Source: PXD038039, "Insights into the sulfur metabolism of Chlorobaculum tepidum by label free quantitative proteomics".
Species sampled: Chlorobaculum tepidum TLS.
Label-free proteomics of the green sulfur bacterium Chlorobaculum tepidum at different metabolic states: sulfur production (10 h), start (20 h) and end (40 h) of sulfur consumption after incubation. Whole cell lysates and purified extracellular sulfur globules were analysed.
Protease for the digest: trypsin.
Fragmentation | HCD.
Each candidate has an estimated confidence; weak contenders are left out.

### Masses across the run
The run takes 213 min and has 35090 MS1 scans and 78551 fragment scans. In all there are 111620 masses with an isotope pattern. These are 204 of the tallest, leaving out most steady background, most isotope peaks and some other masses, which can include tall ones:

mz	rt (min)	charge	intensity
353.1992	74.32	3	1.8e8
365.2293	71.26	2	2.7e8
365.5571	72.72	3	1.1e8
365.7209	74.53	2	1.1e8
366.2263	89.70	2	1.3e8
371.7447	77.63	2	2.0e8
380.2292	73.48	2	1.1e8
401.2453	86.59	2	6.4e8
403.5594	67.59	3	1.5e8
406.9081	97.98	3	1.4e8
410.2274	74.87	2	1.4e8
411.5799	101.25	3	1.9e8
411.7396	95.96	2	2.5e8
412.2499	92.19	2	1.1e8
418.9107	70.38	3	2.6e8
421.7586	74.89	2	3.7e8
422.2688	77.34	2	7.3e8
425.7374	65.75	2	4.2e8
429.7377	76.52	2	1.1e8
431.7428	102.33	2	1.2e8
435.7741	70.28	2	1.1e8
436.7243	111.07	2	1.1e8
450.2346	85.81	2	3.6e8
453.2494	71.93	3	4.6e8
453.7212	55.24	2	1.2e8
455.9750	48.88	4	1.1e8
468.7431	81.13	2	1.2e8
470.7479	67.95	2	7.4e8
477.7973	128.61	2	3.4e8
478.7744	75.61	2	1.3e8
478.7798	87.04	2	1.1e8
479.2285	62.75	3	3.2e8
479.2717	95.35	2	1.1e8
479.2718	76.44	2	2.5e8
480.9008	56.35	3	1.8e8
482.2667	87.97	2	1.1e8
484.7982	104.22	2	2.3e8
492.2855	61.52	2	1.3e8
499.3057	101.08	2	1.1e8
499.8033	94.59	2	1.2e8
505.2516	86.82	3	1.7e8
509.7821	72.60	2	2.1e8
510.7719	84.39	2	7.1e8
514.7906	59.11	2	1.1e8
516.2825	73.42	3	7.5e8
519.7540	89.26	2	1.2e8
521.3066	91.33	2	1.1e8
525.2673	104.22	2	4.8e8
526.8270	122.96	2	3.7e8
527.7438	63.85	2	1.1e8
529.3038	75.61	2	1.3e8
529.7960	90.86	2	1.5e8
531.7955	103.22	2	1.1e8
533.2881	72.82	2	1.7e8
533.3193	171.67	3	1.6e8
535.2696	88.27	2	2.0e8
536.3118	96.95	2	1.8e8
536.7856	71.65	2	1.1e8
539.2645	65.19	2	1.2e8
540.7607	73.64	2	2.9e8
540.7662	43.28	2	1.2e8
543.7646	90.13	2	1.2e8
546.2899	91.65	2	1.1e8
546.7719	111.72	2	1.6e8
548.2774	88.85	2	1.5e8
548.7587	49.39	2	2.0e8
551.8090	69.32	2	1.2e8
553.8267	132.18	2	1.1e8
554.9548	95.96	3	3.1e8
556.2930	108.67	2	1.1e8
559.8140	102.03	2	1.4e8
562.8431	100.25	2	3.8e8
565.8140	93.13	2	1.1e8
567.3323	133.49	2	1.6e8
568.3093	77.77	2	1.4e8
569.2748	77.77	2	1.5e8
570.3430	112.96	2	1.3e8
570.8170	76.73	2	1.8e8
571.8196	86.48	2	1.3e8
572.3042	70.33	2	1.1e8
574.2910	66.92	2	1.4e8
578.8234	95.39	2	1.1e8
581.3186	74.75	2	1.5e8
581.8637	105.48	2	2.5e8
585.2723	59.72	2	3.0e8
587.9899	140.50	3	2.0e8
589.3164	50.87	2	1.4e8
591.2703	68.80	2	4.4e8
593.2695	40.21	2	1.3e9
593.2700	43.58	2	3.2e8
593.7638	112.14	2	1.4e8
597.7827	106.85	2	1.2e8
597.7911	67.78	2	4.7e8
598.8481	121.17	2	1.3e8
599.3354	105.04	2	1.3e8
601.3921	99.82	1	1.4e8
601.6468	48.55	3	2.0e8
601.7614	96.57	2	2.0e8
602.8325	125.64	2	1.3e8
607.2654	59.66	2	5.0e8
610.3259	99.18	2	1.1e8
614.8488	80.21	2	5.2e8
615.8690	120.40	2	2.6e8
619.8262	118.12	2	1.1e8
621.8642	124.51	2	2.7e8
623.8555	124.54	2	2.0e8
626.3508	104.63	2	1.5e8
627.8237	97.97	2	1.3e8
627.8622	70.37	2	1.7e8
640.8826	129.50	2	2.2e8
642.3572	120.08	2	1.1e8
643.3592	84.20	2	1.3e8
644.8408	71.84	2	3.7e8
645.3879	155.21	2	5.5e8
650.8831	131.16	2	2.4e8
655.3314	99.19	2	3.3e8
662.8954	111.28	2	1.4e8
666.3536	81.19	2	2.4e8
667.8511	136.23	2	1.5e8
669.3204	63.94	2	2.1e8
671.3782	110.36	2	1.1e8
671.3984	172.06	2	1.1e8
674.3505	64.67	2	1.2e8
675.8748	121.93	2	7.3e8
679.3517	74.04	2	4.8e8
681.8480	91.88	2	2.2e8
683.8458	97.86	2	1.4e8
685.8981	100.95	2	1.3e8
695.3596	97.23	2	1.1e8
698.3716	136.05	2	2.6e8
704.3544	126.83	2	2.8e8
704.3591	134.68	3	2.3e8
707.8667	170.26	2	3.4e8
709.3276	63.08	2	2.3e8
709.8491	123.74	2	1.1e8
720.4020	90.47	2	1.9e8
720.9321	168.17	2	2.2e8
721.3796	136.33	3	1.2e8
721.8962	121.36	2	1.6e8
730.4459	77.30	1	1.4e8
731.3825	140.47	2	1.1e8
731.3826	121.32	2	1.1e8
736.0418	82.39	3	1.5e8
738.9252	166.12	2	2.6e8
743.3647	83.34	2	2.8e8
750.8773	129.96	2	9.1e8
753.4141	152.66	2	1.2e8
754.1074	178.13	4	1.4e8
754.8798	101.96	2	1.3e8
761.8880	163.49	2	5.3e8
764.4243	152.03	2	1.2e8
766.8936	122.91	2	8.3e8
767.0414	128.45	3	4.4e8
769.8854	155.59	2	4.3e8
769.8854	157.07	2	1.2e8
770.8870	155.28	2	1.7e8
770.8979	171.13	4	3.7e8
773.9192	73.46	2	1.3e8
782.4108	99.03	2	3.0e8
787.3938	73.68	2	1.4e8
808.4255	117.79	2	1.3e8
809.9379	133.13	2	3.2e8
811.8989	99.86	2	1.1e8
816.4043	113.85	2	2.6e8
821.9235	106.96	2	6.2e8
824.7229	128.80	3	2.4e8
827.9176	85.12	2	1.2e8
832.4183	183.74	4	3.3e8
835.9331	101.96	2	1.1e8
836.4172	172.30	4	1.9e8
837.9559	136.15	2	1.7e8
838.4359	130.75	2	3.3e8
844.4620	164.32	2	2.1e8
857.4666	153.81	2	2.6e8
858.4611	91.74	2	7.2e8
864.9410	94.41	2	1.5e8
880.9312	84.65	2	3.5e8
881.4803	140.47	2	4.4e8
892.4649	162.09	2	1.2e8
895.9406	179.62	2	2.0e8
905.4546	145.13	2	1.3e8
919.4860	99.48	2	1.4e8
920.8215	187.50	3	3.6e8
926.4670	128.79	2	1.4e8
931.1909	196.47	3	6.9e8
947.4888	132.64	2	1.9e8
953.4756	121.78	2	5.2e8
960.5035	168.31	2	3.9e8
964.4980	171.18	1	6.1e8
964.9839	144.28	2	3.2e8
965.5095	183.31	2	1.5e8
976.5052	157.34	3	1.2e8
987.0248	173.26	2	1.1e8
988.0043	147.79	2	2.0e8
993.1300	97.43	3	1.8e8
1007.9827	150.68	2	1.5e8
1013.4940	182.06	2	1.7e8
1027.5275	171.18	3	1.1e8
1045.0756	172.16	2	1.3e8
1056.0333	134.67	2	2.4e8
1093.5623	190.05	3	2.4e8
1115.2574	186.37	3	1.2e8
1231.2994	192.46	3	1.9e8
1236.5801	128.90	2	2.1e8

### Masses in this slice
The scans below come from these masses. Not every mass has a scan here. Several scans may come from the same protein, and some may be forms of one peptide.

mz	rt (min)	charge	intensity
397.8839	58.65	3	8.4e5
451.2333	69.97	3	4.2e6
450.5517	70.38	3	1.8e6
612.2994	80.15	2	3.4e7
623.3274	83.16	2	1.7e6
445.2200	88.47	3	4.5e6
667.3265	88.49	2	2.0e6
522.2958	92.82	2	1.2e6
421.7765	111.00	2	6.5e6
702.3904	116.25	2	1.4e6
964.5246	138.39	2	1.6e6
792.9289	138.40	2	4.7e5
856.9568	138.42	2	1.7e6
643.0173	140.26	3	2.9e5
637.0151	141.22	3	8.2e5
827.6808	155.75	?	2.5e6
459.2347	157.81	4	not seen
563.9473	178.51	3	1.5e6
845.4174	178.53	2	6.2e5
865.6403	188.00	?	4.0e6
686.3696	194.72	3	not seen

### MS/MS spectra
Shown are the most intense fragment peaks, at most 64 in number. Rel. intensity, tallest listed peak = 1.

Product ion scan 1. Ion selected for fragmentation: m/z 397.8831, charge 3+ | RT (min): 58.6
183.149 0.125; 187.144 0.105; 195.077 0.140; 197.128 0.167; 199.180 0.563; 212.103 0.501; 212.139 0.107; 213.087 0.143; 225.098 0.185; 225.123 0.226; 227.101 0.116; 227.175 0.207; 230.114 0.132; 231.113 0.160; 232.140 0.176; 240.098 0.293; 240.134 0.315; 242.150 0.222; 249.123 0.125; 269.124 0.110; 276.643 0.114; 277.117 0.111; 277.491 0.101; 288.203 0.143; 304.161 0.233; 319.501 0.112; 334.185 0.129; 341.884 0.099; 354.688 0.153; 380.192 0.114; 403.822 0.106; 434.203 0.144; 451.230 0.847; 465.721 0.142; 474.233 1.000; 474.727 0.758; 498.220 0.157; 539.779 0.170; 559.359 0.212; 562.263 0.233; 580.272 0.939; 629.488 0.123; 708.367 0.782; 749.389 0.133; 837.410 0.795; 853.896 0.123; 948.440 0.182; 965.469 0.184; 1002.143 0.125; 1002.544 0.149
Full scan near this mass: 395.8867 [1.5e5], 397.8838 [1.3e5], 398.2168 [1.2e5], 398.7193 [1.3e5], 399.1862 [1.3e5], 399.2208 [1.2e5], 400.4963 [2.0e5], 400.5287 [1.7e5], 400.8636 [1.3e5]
Identified fragments:
- y2 +ER, 304.161
- y3 +F, 451.230
- y4 +E, 580.272
- y5 +K, 708.367
- y5^2, 354.688
- y6 +E, 837.410
- y7 +Q, 965.469
- y8^2 +I, 539.779
- b2 +II, 227.175
- y3-NH3, 434.203
- y4-H2O, 562.263
- y7-NH3, 948.440
- y7-H2O^2, 474.233
- y7-NH3^2, 474.727
- a2, 199.180
- internal IQ, 242.150
- internal EF-CO, 249.123
- internal EF, 277.117
Top candidate: IIQEKEFER
Posterior probability: 0.99
Next best: n/a
From: Nitrogen fixation specific regulatory protein nifA (nifA, Q8KC95)

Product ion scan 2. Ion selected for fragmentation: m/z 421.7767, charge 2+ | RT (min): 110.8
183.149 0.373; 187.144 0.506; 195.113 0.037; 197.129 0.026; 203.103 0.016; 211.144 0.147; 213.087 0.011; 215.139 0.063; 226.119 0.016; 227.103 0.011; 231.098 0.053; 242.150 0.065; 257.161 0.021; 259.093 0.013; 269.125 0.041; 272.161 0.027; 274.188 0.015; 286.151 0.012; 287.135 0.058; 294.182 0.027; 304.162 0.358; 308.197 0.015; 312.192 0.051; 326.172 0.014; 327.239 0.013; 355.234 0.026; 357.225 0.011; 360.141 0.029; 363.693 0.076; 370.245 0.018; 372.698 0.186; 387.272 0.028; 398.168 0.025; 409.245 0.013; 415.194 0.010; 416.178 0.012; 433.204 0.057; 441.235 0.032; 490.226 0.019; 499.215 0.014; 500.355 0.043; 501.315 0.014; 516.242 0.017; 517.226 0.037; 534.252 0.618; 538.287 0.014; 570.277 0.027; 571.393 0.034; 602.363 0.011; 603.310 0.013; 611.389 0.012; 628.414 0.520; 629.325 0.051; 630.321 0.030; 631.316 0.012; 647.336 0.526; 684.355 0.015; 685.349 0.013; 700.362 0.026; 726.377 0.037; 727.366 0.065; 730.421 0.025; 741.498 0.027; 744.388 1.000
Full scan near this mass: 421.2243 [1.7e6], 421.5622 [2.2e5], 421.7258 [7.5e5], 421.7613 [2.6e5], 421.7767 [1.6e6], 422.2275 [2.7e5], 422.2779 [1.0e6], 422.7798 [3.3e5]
Identified fragments:
- y2 +VR, 274.188
- y3 +L, 387.272
- y4 +L, 500.355
- y5 +A, 571.393
- y6 +G, 628.414
- y7 +L, 741.498
- b2 +TL, 215.139
- b3 +G, 272.161
- y2-NH3, 257.161
- y3-NH3, 370.245
- y6-NH3, 611.389
- b2-H2O, 197.129
- a2, 187.144
- internal LGA, 242.150
- internal LGAL, 355.234
Top candidate: TLGALLVR
Posterior probability: 0.99
Next best: n/a
From: Thioredoxin (CT1215, Q8KD40)

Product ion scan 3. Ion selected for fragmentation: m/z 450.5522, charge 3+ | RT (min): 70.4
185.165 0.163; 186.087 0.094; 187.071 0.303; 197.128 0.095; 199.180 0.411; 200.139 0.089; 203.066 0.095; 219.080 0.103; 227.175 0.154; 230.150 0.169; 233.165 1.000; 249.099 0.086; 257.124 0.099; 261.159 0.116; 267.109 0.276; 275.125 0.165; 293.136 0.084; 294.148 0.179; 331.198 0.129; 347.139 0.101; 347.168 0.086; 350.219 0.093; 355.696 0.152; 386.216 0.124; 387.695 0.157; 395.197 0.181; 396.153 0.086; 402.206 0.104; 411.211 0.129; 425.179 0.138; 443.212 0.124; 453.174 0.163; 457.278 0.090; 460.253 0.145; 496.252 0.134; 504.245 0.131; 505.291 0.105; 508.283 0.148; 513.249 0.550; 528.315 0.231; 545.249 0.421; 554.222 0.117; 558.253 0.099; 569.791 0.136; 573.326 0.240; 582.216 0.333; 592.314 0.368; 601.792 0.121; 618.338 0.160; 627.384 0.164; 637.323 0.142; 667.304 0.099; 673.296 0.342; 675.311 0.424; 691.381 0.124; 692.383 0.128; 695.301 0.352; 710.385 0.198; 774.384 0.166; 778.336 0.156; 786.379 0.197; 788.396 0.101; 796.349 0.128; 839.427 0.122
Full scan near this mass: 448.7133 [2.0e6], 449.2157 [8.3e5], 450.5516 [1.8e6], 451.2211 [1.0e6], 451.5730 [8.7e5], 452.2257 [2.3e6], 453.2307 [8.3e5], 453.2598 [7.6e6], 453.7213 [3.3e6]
Identified fragments:
- y2 +M[Oxidation]K, 294.148
- y3 +T, 395.197
- y4 +I, 508.283
- y5 +E, 637.323
- y6 +H, 774.384
- y6^2, 387.695
- y9^2 +GEE, 545.249
- y10^2 +L, 601.792
- b2 +FL, 261.159
- y2-CH4SO, 230.150
- y3-CH4SO, 331.198
- y5-CH4SO, 573.326
- y6-CH4SO, 710.385
- y6-CH4SO^2, 355.696
- y7-CH4SO, 839.427
- y7-H2O^2, 443.212
- y9-CH4SO^2, 513.249
- y10-CH4SO^2, 569.791
- b5-H2O, 558.253
- a2, 233.165
- internal EEH, 396.153
- internal GEEH, 453.174
Top candidate: FLGEEHEITM[Oxidation]K
Posterior probability: 0.99
Next best: n/a
From: Thioredoxin (CT1215, Q8KD40)

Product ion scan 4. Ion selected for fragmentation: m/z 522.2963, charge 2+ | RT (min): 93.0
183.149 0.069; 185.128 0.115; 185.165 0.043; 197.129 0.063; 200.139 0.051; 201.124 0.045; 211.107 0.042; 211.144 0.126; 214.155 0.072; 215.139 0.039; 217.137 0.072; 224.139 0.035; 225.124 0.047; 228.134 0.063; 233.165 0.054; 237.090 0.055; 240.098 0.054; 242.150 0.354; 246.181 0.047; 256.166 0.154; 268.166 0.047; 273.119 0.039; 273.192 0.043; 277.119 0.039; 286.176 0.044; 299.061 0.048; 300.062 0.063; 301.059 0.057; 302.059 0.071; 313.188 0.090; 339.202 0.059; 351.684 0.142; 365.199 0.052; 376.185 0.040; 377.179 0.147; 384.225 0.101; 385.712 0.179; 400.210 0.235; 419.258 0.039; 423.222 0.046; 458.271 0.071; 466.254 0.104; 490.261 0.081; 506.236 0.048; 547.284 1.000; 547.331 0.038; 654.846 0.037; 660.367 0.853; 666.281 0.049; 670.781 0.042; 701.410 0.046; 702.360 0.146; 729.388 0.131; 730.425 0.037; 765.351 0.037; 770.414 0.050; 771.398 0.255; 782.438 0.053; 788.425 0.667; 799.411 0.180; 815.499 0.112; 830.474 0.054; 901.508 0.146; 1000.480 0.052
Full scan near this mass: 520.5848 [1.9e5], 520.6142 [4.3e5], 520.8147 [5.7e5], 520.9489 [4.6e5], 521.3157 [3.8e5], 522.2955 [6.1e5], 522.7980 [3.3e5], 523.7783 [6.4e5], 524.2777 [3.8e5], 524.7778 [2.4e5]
Identified fragments:
- y3 +SDR, 377.179
- y4 +L, 490.261
- y5 +G, 547.284
- y6 +L, 660.367
- y7 +Q, 788.425
- y8 +I, 901.508
- b3 +AAI, 256.166
- b4 +Q, 384.225
- y2-NH3, 273.119
- y7-H2O, 770.414
- y7-NH3, 771.398
- y7-H2O^2, 385.712
- internal AI, 185.128
- internal LS, 201.124
- internal IQ-CO, 214.155
- internal IQ, 242.150
- internal AIQ, 313.188
Top candidate: AAIQLGLSDR
Posterior probability: 0.99
Next best: n/a
From: Nitrogen fixation specific regulatory protein nifA (nifA, Q8KC95)

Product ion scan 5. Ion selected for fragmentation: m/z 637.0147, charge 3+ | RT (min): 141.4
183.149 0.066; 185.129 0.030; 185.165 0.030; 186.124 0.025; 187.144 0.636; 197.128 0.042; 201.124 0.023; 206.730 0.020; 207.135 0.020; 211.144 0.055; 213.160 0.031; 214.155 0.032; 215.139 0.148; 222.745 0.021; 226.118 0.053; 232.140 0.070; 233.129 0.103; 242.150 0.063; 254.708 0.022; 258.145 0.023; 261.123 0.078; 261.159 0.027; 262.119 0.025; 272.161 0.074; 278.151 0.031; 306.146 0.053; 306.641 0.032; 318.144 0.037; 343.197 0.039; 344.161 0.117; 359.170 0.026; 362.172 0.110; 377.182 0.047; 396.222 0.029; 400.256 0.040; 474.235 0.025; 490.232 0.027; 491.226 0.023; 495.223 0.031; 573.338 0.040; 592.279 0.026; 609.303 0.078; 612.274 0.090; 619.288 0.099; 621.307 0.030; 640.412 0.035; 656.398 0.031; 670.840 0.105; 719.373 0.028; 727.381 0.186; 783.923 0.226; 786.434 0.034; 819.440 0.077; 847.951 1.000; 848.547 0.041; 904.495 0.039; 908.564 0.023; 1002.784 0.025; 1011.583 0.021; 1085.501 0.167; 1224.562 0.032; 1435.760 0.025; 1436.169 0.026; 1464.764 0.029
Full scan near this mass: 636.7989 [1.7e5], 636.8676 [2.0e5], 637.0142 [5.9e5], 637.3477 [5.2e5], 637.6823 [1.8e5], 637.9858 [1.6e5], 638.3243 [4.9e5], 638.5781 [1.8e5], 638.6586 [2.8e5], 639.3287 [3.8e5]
Identified fragments:
- y2 +GR, 232.140
- y6, 612.274
- y6^2, 306.641
- y11, 1085.501
- y12^2 +R, 621.307
- y13^2 +V, 670.840
- y14^2 +L, 727.381
- y15^2 +L, 783.923
- y16^2 +A, 819.440
- y17^2 +G, 847.951
- y18^2 +L, 904.495
- b2 +TL, 215.139
- b3 +G, 272.161
- b4 +A, 343.197
- y3-NH3, 344.161
- b2-H2O, 197.128
- a2, 187.144
- internal AL, 185.129
- internal LV-CO, 185.165
- internal LV, 213.160
- internal LGA, 242.150
- internal SAF, 306.146
- internal ASAF, 377.182
- internal PASAF, 474.235
Top candidate: TLGALLVRPASAFPD[Dehydrated]GEGR
Posterior probability: 0.60
Next best: TLGALLVRPASAFPDGE[Dehydrated]GR [0.30]
The fragments leave the site open.
From: Thioredoxin (CT1215, Q8KD40)

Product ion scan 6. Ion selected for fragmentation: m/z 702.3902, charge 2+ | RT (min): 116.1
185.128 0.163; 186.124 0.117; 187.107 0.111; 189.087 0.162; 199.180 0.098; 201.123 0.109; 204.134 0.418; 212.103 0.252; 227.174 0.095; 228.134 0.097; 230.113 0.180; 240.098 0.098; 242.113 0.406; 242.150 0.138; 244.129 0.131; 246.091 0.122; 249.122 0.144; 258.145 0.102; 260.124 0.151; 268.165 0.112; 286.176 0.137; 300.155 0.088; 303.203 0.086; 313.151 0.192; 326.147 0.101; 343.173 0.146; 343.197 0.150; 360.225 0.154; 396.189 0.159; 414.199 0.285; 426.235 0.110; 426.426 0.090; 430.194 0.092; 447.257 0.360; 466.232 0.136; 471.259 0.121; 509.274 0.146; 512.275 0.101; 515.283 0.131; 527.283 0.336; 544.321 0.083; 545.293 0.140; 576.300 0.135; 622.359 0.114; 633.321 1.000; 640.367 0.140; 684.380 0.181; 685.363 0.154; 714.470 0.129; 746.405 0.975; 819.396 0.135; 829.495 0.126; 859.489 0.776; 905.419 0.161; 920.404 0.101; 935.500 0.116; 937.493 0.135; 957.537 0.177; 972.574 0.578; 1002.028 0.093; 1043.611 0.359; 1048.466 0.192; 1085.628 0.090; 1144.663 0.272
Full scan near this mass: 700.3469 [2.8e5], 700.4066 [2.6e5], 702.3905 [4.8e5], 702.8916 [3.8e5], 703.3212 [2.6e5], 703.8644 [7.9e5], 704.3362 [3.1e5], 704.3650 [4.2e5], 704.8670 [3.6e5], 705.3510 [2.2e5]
Identified fragments:
- y2 +GK, 204.134
- y3 +V, 303.203
- y4 +G, 360.225
- y5 +S, 447.257
- y6 +E, 576.300
- y7 +G, 633.321
- y8 +L, 746.405
- y9 +I, 859.489
- y10 +L, 972.574
- y11 +A, 1043.611
- y12 +T, 1144.663
- b2 +TS, 189.087
- b3 +A, 260.124
- b6 +TAL, 545.293
- y2-H2O, 186.124
- y2-NH3, 187.107
- y3-NH3, 286.176
- y4-NH3, 343.197
- b3-H2O, 242.113
- b5-H2O, 414.199
- b6-H2O, 527.283
- b7-H2O, 640.367
- internal AL, 185.128
- internal LI-CO, 199.180
- internal LI, 227.174
- internal ATA, 244.129
- internal LGE, 300.155
Top candidate: TSATALILGESGVGK
Posterior probability: 0.99
Next best: n/a
From: Nitrogen fixation specific regulatory protein nifA (nifA, Q8KC95)

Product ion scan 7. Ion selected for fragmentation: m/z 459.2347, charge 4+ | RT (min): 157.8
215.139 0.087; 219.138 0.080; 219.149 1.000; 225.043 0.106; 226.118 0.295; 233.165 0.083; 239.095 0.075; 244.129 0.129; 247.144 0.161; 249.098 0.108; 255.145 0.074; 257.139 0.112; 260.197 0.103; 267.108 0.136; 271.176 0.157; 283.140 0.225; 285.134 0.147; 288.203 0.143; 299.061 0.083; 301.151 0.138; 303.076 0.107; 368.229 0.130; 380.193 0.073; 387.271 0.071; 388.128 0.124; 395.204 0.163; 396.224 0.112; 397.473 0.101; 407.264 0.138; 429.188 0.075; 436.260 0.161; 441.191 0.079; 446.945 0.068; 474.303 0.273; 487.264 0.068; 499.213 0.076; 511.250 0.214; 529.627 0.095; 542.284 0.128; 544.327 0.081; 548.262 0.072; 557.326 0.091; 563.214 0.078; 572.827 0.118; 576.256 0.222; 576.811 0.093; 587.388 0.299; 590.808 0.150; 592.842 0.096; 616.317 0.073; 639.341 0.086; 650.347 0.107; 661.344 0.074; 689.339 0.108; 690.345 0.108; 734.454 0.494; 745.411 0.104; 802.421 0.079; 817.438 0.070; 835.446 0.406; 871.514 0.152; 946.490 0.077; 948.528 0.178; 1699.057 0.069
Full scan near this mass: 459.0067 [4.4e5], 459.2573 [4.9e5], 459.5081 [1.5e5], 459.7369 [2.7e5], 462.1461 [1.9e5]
Identified fragments:
- y2 +LR, 288.203
- y3 +V, 387.271
- y4 +S, 474.303
- y5 +I, 587.388
- y6 +F, 734.454
- y7 +H, 871.514
- y7^2, 436.260
- y9^2 +LE, 557.326
- y10^2 +A, 592.842
- b3 +KGD, 301.151
- b5 +M[Oxidation]D, 563.214
- y2-NH3, 271.176
- b3-H2O, 283.140
- b5-CH4SO, 499.213
- internal LEH, 380.193
Top candidate: KGDM[Oxidation]DSALEHFISVLR
Posterior probability: 0.99
Next best: n/a
From: Thioredoxin (CT1215, Q8KD40)
Likely co-fragmented peptide: VFPGAGIDKLGSFHFIK, 4+, precursor 459.01. Ions: b2 247.144, y2 260.197, y3 407.264, y4 544.327, y7 835.446, y8 948.528

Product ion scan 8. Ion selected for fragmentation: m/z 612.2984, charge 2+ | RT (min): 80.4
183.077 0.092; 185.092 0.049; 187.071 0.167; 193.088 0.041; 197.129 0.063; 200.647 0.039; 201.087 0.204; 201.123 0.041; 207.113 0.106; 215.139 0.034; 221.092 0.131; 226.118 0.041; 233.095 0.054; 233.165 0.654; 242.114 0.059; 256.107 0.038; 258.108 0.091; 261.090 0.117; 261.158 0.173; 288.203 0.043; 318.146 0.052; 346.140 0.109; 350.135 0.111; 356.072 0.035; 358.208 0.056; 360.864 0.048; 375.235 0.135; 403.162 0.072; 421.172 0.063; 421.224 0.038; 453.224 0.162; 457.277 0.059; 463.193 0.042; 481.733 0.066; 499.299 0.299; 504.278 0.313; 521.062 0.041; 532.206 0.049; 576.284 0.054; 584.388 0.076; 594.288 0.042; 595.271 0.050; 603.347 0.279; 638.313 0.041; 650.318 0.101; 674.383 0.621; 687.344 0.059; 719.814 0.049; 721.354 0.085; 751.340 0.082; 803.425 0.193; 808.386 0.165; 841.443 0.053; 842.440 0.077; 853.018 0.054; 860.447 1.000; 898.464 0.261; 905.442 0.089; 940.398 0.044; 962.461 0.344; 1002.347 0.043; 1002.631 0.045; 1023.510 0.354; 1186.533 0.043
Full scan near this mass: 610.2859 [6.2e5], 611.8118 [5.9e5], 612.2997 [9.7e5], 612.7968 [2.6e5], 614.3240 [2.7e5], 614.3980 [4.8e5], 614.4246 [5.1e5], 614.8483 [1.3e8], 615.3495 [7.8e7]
Identified fragments:
- y2 +LR, 288.203
- y3 +S, 375.235
- y4 +E, 504.278
- y5 +V, 603.347
- y6 +A, 674.383
- y7 +E, 803.425
- y8 +G, 860.447
- y9 +Y, 1023.510
- b2 +EA, 201.087
- b4 +YG, 421.172
- y3-NH3, 358.208
- y8-H2O, 842.440
- b2-H2O, 183.077
- b3-H2O, 346.140
- b4-H2O, 403.162
- b5-H2O, 532.206
- internal GE, 187.071
- internal SL, 201.123
- internal YG, 221.092
- internal GEA, 258.108
- internal YGE, 350.135
Top candidate: EAYGEAVESLR
Posterior probability: 0.99
Next best: n/a
From: Thioredoxin (CT1215, Q8KD40)
Likely co-fragmented peptide: FIGPSAEM[Oxidation]INK, 2+, precursor 611.81. Ions: b2 261.158, y5 650.318, y6 721.354, y7 808.386, y8 905.442, b9 962.461

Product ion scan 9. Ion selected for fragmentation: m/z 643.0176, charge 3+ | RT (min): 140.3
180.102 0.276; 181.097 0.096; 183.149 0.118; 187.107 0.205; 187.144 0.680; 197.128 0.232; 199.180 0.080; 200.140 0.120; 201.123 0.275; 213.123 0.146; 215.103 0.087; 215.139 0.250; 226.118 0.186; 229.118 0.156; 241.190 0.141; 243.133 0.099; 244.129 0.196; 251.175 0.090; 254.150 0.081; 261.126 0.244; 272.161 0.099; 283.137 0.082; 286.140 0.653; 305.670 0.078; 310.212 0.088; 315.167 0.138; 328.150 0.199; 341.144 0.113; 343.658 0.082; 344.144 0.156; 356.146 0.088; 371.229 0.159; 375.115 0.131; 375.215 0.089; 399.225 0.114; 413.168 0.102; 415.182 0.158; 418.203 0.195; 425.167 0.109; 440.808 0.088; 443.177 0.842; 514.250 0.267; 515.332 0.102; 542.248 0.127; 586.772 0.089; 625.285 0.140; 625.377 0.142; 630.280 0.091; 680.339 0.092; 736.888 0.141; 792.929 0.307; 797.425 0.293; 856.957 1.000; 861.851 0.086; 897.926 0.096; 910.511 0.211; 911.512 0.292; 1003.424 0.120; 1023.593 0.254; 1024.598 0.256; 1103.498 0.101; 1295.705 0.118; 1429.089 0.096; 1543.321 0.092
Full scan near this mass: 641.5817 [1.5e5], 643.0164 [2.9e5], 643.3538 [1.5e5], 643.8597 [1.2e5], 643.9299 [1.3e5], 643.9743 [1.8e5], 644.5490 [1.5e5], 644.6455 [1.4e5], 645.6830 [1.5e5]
Identified fragments:
- y3^2 +EGR, 181.097
- y4 +G, 418.203
- y6 +PD, 630.280
- y11, 1103.498
- y15^2, 792.929
- y17^2 +GA, 856.957
- b2 +TL, 215.139
- b3 +G, 272.161
- b2-H2O, 197.128
- b3-H2O, 254.150
- a2, 187.144
Top candidate: TLGALLVRPASAFPDGEGR
Posterior probability: 0.90
Next best: n/a
From: Thioredoxin (CT1215, Q8KD40)

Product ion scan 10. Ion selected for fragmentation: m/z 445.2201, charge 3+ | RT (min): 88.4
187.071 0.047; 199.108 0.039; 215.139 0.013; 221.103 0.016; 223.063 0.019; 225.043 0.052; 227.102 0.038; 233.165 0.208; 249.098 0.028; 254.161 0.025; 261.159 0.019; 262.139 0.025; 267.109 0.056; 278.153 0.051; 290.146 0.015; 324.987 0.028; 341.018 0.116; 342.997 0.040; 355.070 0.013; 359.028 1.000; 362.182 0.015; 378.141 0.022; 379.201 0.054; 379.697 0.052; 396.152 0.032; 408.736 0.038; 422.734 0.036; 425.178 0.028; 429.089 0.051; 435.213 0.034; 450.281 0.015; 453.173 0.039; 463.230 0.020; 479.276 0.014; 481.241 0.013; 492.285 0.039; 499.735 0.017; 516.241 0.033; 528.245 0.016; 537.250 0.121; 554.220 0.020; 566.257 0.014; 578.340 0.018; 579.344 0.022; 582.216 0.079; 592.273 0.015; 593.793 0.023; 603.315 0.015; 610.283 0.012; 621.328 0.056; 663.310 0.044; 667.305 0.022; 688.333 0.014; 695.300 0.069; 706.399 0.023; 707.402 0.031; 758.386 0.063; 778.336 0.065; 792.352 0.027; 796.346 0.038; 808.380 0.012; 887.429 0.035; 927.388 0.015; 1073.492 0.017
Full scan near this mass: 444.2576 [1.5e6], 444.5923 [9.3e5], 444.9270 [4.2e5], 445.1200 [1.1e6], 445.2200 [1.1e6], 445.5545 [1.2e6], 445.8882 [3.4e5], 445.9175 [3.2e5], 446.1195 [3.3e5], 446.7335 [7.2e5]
Relative to scan 3, this peptide measures about 16.00 Da lighter. Recurring here: that scan's b2. Shifted by that mass: that scan's y2 to 278.153, y3 to 379.201, y4 to 492.285, y5 to 621.328, y6 to 758.386.
Identified fragments:
- y2 +MK, 278.153
- y3 +T, 379.201
- y4 +I, 492.285
- y5 +E, 621.328
- y6 +H, 758.386
- y6^2, 379.697
- y7 +E, 887.429
- y9 +GE, 1073.492
- y9^2, 537.250
- y10^2 +L, 593.793
- b2 +FL, 261.159
- y5-H2O, 603.315
- y7-H2O^2, 435.213
- y8-H2O^2, 499.735
- y9-H2O^2, 528.245
- a2, 233.165
- internal EEH-H2O, 378.141
- internal EEH, 396.152
- internal GEEH, 453.173
- internal HEIT, 481.241
Top candidate: FLGEEHEITMK
Posterior probability: 0.99
Next best: n/a
From: Thioredoxin (CT1215, Q8KD40)

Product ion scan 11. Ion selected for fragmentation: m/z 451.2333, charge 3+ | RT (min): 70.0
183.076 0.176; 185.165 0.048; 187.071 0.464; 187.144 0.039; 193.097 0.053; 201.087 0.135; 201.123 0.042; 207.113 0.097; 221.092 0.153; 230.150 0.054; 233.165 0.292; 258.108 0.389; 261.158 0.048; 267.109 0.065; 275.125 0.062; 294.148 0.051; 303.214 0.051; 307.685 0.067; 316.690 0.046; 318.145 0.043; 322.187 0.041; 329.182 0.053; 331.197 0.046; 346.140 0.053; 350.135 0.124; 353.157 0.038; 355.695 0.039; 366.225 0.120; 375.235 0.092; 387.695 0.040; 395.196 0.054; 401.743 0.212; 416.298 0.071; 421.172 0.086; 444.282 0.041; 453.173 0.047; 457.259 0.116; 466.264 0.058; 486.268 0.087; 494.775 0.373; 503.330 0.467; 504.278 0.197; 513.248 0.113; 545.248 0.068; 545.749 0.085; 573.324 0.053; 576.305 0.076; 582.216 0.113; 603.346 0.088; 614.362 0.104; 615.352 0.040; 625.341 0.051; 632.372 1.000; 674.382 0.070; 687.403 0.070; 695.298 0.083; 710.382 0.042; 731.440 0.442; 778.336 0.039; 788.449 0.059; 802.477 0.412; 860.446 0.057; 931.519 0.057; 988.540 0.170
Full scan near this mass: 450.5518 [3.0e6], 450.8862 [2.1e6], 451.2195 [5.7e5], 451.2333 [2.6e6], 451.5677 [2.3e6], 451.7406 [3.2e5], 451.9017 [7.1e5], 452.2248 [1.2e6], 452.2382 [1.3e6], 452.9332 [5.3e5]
Relative to scan 8, the neutral mass is about 128.10 Da heavier. Recurring here: scan 8's b2 and b4. Shifted by that mass: scan 8's y2 to 416.298 (y3 here), y3 to 503.330 (y4 here), y4 to 632.372 (y5 here), y5 to 731.440 (y6 here), y6 to 802.477 (y7 here).
Identified fragments:
- y2 +RK, 303.214
- y3 +L, 416.298
- y4 +S, 503.330
- y5 +E, 632.372
- y5^2, 316.690
- y6 +V, 731.440
- y6^2, 366.225
- y7 +A, 802.477
- y7^2, 401.743
- y8 +E, 931.519
- y8^2, 466.264
- y9 +G, 988.540
- y9^2, 494.775
- y10^2 +Y, 576.305
- b2 +EA, 201.087
- b4 +YG, 421.172
- y5-H2O, 614.362
- y5-H2O^2, 307.685
- y8-H2O^2, 457.259
- b2-H2O, 183.076
- b3-H2O, 346.140
- internal GE, 187.071
- internal YG-CO, 193.097
- internal SL, 201.123
- internal YG, 221.092
- internal GEA, 258.108
- internal YGE, 350.135
- internal ESLR, 486.268
Top candidate: EAYGEAVESLRK
Posterior probability: 0.99
Next best: n/a
From: Thioredoxin (CT1215, Q8KD40)

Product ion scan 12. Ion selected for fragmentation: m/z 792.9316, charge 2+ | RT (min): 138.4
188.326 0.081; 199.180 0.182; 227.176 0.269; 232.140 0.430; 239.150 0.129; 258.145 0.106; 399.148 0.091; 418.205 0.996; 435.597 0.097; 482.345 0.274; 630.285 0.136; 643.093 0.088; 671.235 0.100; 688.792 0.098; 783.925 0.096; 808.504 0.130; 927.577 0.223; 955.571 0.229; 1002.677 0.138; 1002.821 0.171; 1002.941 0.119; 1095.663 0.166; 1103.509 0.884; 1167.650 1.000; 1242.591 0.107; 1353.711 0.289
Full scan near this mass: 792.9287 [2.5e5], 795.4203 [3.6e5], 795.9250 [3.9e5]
Against scan 9, this peptide measures about 342.18 Da lighter. Shared peaks include that scan's y4, y6 and y11.
Identified fragments:
- y2 +GR, 232.140
- y4 +GE, 418.205
- y6 +PD, 630.285
- y11, 1103.509
- b2 +LL, 227.176
- b4 +VR, 482.345
- b8, 808.504
- b9 +F, 955.571
- b11 +PD, 1167.650
- b13 +GE, 1353.711
- y12-NH3, 1242.591
- a2, 199.180
- a9, 927.577
- p-H2O^2, 783.925
- internal PDGE, 399.148
Top candidate: LLVRPASAFPDGEGR
Posterior probability: 0.90
Next best: n/a
From: Thioredoxin (CT1215, Q8KD40)

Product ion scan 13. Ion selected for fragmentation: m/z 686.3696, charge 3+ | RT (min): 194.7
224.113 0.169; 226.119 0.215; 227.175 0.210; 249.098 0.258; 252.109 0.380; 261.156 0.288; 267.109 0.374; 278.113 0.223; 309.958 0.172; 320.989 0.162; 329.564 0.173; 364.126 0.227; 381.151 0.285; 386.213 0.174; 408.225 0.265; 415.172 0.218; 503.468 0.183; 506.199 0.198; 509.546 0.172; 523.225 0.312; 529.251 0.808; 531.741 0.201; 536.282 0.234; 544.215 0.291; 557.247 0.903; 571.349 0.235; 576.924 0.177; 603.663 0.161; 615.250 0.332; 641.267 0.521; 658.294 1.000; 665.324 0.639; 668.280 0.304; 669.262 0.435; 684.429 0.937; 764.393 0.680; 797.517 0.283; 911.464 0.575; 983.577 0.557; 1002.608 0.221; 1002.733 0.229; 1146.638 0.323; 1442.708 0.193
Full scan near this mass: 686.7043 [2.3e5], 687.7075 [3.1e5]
Identified fragments:
- y2 +NK, 261.156
- y3 +F, 408.225
- y4 +Q, 536.282
- y5 +E, 665.324
- y6 +V, 764.393
- y7 +F, 911.464
- b5, 571.349
- b6 +L, 684.429
- b7 +L, 797.517
- b9 +AD, 983.577
- b10 +Y, 1146.638
- y8-NH3^2, 529.251
Top candidate: KTDILLLADYFVEQFNK
Posterior probability: 0.99
Next best: n/a
From: Nitrogen fixation specific regulatory protein nifA (nifA, Q8KC95)

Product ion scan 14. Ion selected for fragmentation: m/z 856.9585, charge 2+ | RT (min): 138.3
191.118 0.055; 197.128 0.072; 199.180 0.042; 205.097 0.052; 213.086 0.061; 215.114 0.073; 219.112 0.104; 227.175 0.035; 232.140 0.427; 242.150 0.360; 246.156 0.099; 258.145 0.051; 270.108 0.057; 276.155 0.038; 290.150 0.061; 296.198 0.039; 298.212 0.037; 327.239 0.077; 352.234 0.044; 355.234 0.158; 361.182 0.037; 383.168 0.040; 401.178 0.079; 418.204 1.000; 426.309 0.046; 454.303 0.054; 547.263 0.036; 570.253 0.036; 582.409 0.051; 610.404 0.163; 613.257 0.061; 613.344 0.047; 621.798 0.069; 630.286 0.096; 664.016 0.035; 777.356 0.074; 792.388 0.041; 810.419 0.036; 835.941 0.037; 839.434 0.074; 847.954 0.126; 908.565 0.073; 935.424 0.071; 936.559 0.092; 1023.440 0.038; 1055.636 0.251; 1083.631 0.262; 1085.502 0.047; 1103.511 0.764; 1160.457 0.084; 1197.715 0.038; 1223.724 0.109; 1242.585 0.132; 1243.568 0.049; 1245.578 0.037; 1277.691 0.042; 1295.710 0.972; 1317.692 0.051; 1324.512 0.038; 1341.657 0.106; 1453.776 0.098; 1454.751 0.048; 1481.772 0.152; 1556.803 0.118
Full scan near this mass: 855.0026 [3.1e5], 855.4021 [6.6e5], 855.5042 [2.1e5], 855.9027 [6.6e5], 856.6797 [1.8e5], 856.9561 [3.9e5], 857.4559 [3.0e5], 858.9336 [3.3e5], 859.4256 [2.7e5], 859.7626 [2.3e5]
Compared with scan 12, the neutral mass is about 128.05 Da heavier. The two peak together, so the shorter may have broken off the longer in the ion source. Recurring here: scan 12's y2, y4, y6 and y11. Shifted by that mass: that scan's b2 to 355.234 (b4 here), b4 to 610.404 (b6 here), b8 to 936.559 (b10 here), b9 to 1083.631 (b11 here), b11 to 1295.710 (b13 here).
Identified fragments:
- y2 +GR, 232.140
- y3 +E, 361.182
- y4 +G, 418.204
- y6 +PD, 630.286
- y7 +F, 777.356
- y9 +SA, 935.424
- y11 +PA, 1103.511
- b3 +GAL, 242.150
- b4 +L, 355.234
- b5 +V, 454.303
- b6 +R, 610.404
- b10, 936.559
- b11 +F, 1083.631
- b13 +PD, 1295.710
- b15 +GE, 1481.772
- y2-NH3, 215.114
- y4-NH3, 401.178
- y6-NH3, 613.257
- y11-H2O, 1085.502
- y12-NH3, 1242.585
- y12-NH3^2, 621.798
- y13-NH3, 1341.657
- y14-NH3, 1454.751
- b13-H2O, 1277.691
- a4, 327.239
- a5, 426.309
- a6, 582.409
- a10, 908.565
- a11, 1055.636
- a15, 1453.776
- p-H2O^2, 847.954
- internal AF-CO, 191.118
- internal LL-CO, 199.180
- internal PD, 213.086
- internal AF, 219.112
- internal LL, 227.175
- internal PDG, 270.108
- internal ALL, 298.212
Top candidate: GALLVRPASAFPDGEGR
Posterior probability: 0.99
Next best: n/a
From: Thioredoxin (CT1215, Q8KD40)

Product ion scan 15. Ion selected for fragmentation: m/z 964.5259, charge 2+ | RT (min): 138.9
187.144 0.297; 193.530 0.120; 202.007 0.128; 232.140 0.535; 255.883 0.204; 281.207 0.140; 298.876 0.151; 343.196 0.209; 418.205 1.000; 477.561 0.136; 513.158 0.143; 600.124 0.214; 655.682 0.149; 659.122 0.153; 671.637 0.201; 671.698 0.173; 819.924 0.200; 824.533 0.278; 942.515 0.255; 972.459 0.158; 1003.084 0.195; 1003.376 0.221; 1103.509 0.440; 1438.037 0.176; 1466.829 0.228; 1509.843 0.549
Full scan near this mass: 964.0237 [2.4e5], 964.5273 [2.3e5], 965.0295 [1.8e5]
Identified fragments:
- y2 +GR, 232.140
- y4 +GE, 418.205
- y11, 1103.509
- b4, 343.196
- b8, 824.533
- b15, 1509.843
- a2, 187.144
Top candidate: TLGALLVRPASAFPDGEGR isolated at M+1
Posterior probability: 0.60
Next best: n/a
From: Thioredoxin (CT1215, Q8KD40), if the peptide is right

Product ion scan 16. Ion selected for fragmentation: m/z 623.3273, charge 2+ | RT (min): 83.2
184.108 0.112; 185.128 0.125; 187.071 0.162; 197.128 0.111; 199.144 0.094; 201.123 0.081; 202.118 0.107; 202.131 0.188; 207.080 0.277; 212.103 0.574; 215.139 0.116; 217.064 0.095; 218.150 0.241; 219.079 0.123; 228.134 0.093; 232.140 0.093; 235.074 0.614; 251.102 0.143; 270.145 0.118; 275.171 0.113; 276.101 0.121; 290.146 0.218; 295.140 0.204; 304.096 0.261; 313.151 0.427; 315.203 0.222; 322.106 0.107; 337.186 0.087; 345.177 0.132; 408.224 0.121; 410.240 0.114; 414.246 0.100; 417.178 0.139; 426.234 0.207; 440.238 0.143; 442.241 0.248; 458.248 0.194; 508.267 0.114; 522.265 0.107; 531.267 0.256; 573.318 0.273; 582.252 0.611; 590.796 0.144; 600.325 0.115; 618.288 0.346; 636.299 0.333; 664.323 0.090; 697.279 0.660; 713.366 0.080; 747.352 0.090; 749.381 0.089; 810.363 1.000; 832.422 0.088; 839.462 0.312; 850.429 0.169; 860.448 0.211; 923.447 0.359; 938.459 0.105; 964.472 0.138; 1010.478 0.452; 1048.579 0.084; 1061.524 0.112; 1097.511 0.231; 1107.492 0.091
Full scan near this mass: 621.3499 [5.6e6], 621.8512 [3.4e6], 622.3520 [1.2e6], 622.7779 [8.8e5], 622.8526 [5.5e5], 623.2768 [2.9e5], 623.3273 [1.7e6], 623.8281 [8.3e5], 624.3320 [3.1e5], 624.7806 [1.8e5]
Identified fragments:
- y2 +DR, 290.146
- b2 +IN, 228.134
Top candidate: INEEPLFLDR
Posterior probability: 0.60
Next best: n/a
From: Nitrogen fixation specific regulatory protein nifA (nifA, Q8KC95), if the peptide is right
Likely co-fragmented peptide: M[Oxidation]SSILDYEDR, 2+, precursor 622.78. Ions: b2 235.074, b3 322.106, y4 582.252, y5 697.279, y6 810.363, y7 923.447, y8 1010.478, y9 1097.511

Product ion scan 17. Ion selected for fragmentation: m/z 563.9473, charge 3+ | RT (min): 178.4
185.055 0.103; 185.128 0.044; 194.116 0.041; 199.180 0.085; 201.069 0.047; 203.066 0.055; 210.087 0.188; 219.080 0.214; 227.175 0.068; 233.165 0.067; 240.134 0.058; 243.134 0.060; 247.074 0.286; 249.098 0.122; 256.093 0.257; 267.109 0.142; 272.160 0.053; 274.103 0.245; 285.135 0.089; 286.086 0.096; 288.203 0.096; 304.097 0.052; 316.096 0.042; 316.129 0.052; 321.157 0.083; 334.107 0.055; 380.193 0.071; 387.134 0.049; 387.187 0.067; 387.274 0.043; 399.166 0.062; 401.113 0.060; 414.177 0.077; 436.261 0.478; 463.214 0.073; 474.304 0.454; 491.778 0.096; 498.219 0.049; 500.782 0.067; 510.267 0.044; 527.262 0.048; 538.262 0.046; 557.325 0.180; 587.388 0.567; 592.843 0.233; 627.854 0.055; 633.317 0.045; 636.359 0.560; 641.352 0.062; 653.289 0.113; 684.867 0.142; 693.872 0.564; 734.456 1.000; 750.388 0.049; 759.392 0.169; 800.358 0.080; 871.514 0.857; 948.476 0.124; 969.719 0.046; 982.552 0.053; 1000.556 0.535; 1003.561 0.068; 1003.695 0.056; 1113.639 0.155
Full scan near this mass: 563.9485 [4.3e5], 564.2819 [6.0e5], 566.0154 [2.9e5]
Relative to scan 7, the neutral mass is about 144.09 Da lighter. The peaks in common include scan 7's y3, y4, y5, y6, y7, y7^2, y9^2 and y10^2.
Identified fragments:
- y2 +LR, 288.203
- y3 +V, 387.274
- y4 +S, 474.304
- y5 +I, 587.388
- y6 +F, 734.456
- y7 +H, 871.514
- y7^2, 436.261
- y8 +E, 1000.556
- y8^2, 500.782
- y9 +L, 1113.639
- y9^2, 557.325
- y10^2 +A, 592.843
- y11^2 +S, 636.359
- y12^2 +D, 693.872
- y13^2 +M, 759.392
- b3 +GDM, 304.097
- y8-H2O, 982.552
- y8-H2O^2, 491.778
- y12-H2O^2, 684.867
- y13-H2O^2, 750.388
- b3-H2O, 286.086
- b4-H2O, 401.113
- internal DS-H2O, 185.055
- internal AL, 185.128
- internal DS, 203.066
- internal DM-CO, 219.080
- internal LE, 243.134
- internal DM, 247.074
- internal EH-H2O, 249.098
- internal DSA-H2O, 256.093
- internal EH, 267.109
- internal SAL, 272.160
- internal DSA, 274.103
- internal HF, 285.135
- internal MDS-H2O, 316.096
- internal MDS, 334.107
- internal LEH, 380.193
- internal DSAL, 387.187
- internal EHF, 414.177
- internal LEHF, 527.262
Top candidate: GDMDSALEHFISVLR
Posterior probability: 0.99
Next best: n/a
From: Thioredoxin (CT1215, Q8KD40)

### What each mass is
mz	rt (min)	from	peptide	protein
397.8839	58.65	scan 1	IIQEKEFER	nifA
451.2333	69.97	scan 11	EAYGEAVESLRK	Thioredoxin (Q8KD40)
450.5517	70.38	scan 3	FLGEEHEITM[Oxidation]K	Thioredoxin (Q8KD40)
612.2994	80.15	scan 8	EAYGEAVESLR	Thioredoxin (Q8KD40)
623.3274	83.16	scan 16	INEEPLFLDR (uncertain)	nifA, if the peptide is right
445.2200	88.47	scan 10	FLGEEHEITMK	Thioredoxin (Q8KD40)
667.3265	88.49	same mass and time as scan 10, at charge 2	FLGEEHEITMK	Thioredoxin (Q8KD40)
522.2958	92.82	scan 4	AAIQLGLSDR	nifA
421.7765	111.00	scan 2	TLGALLVR	Thioredoxin (Q8KD40)
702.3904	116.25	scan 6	TSATALILGESGVGK	nifA
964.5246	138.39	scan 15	TLGALLVRPASAFPDGEGR isolated at M+1 (uncertain)	Thioredoxin (Q8KD40), if the peptide is right
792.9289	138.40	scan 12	LLVRPASAFPDGEGR	Thioredoxin (Q8KD40)
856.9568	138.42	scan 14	GALLVRPASAFPDGEGR	Thioredoxin (Q8KD40)
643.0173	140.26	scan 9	TLGALLVRPASAFPDGEGR	Thioredoxin (Q8KD40)
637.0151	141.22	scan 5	TLGALLVRPASAFPD[Dehydrated]GEGR (site uncertain)	Thioredoxin (Q8KD40)
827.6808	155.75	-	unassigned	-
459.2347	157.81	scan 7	KGDM[Oxidation]DSALEHFISVLR	Thioredoxin (Q8KD40)
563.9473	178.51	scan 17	GDMDSALEHFISVLR	Thioredoxin (Q8KD40)
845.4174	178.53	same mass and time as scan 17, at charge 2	GDMDSALEHFISVLR	Thioredoxin (Q8KD40)
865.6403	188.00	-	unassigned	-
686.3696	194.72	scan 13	KTDILLLADYFVEQFNK	nifA

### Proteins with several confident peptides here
- Scans 1, 4, 6 and 13: 4 peptides of Nitrogen fixation specific regulatory protein nifA (nifA, Q8KC95). These scans cover residues 248-262, 343-351, 403-419 and 513-522 of its 540 residues. Scan 16 may belong here too.
- Scans 2, 3, 5, 7, 8, 9, 10, 11, 12, 14 and 17: 9 peptides of Thioredoxin (CT1215, Q8KD40). These scans cover residues 184-229 and 249-259 of its 268 residues. Scan 15 may belong here too.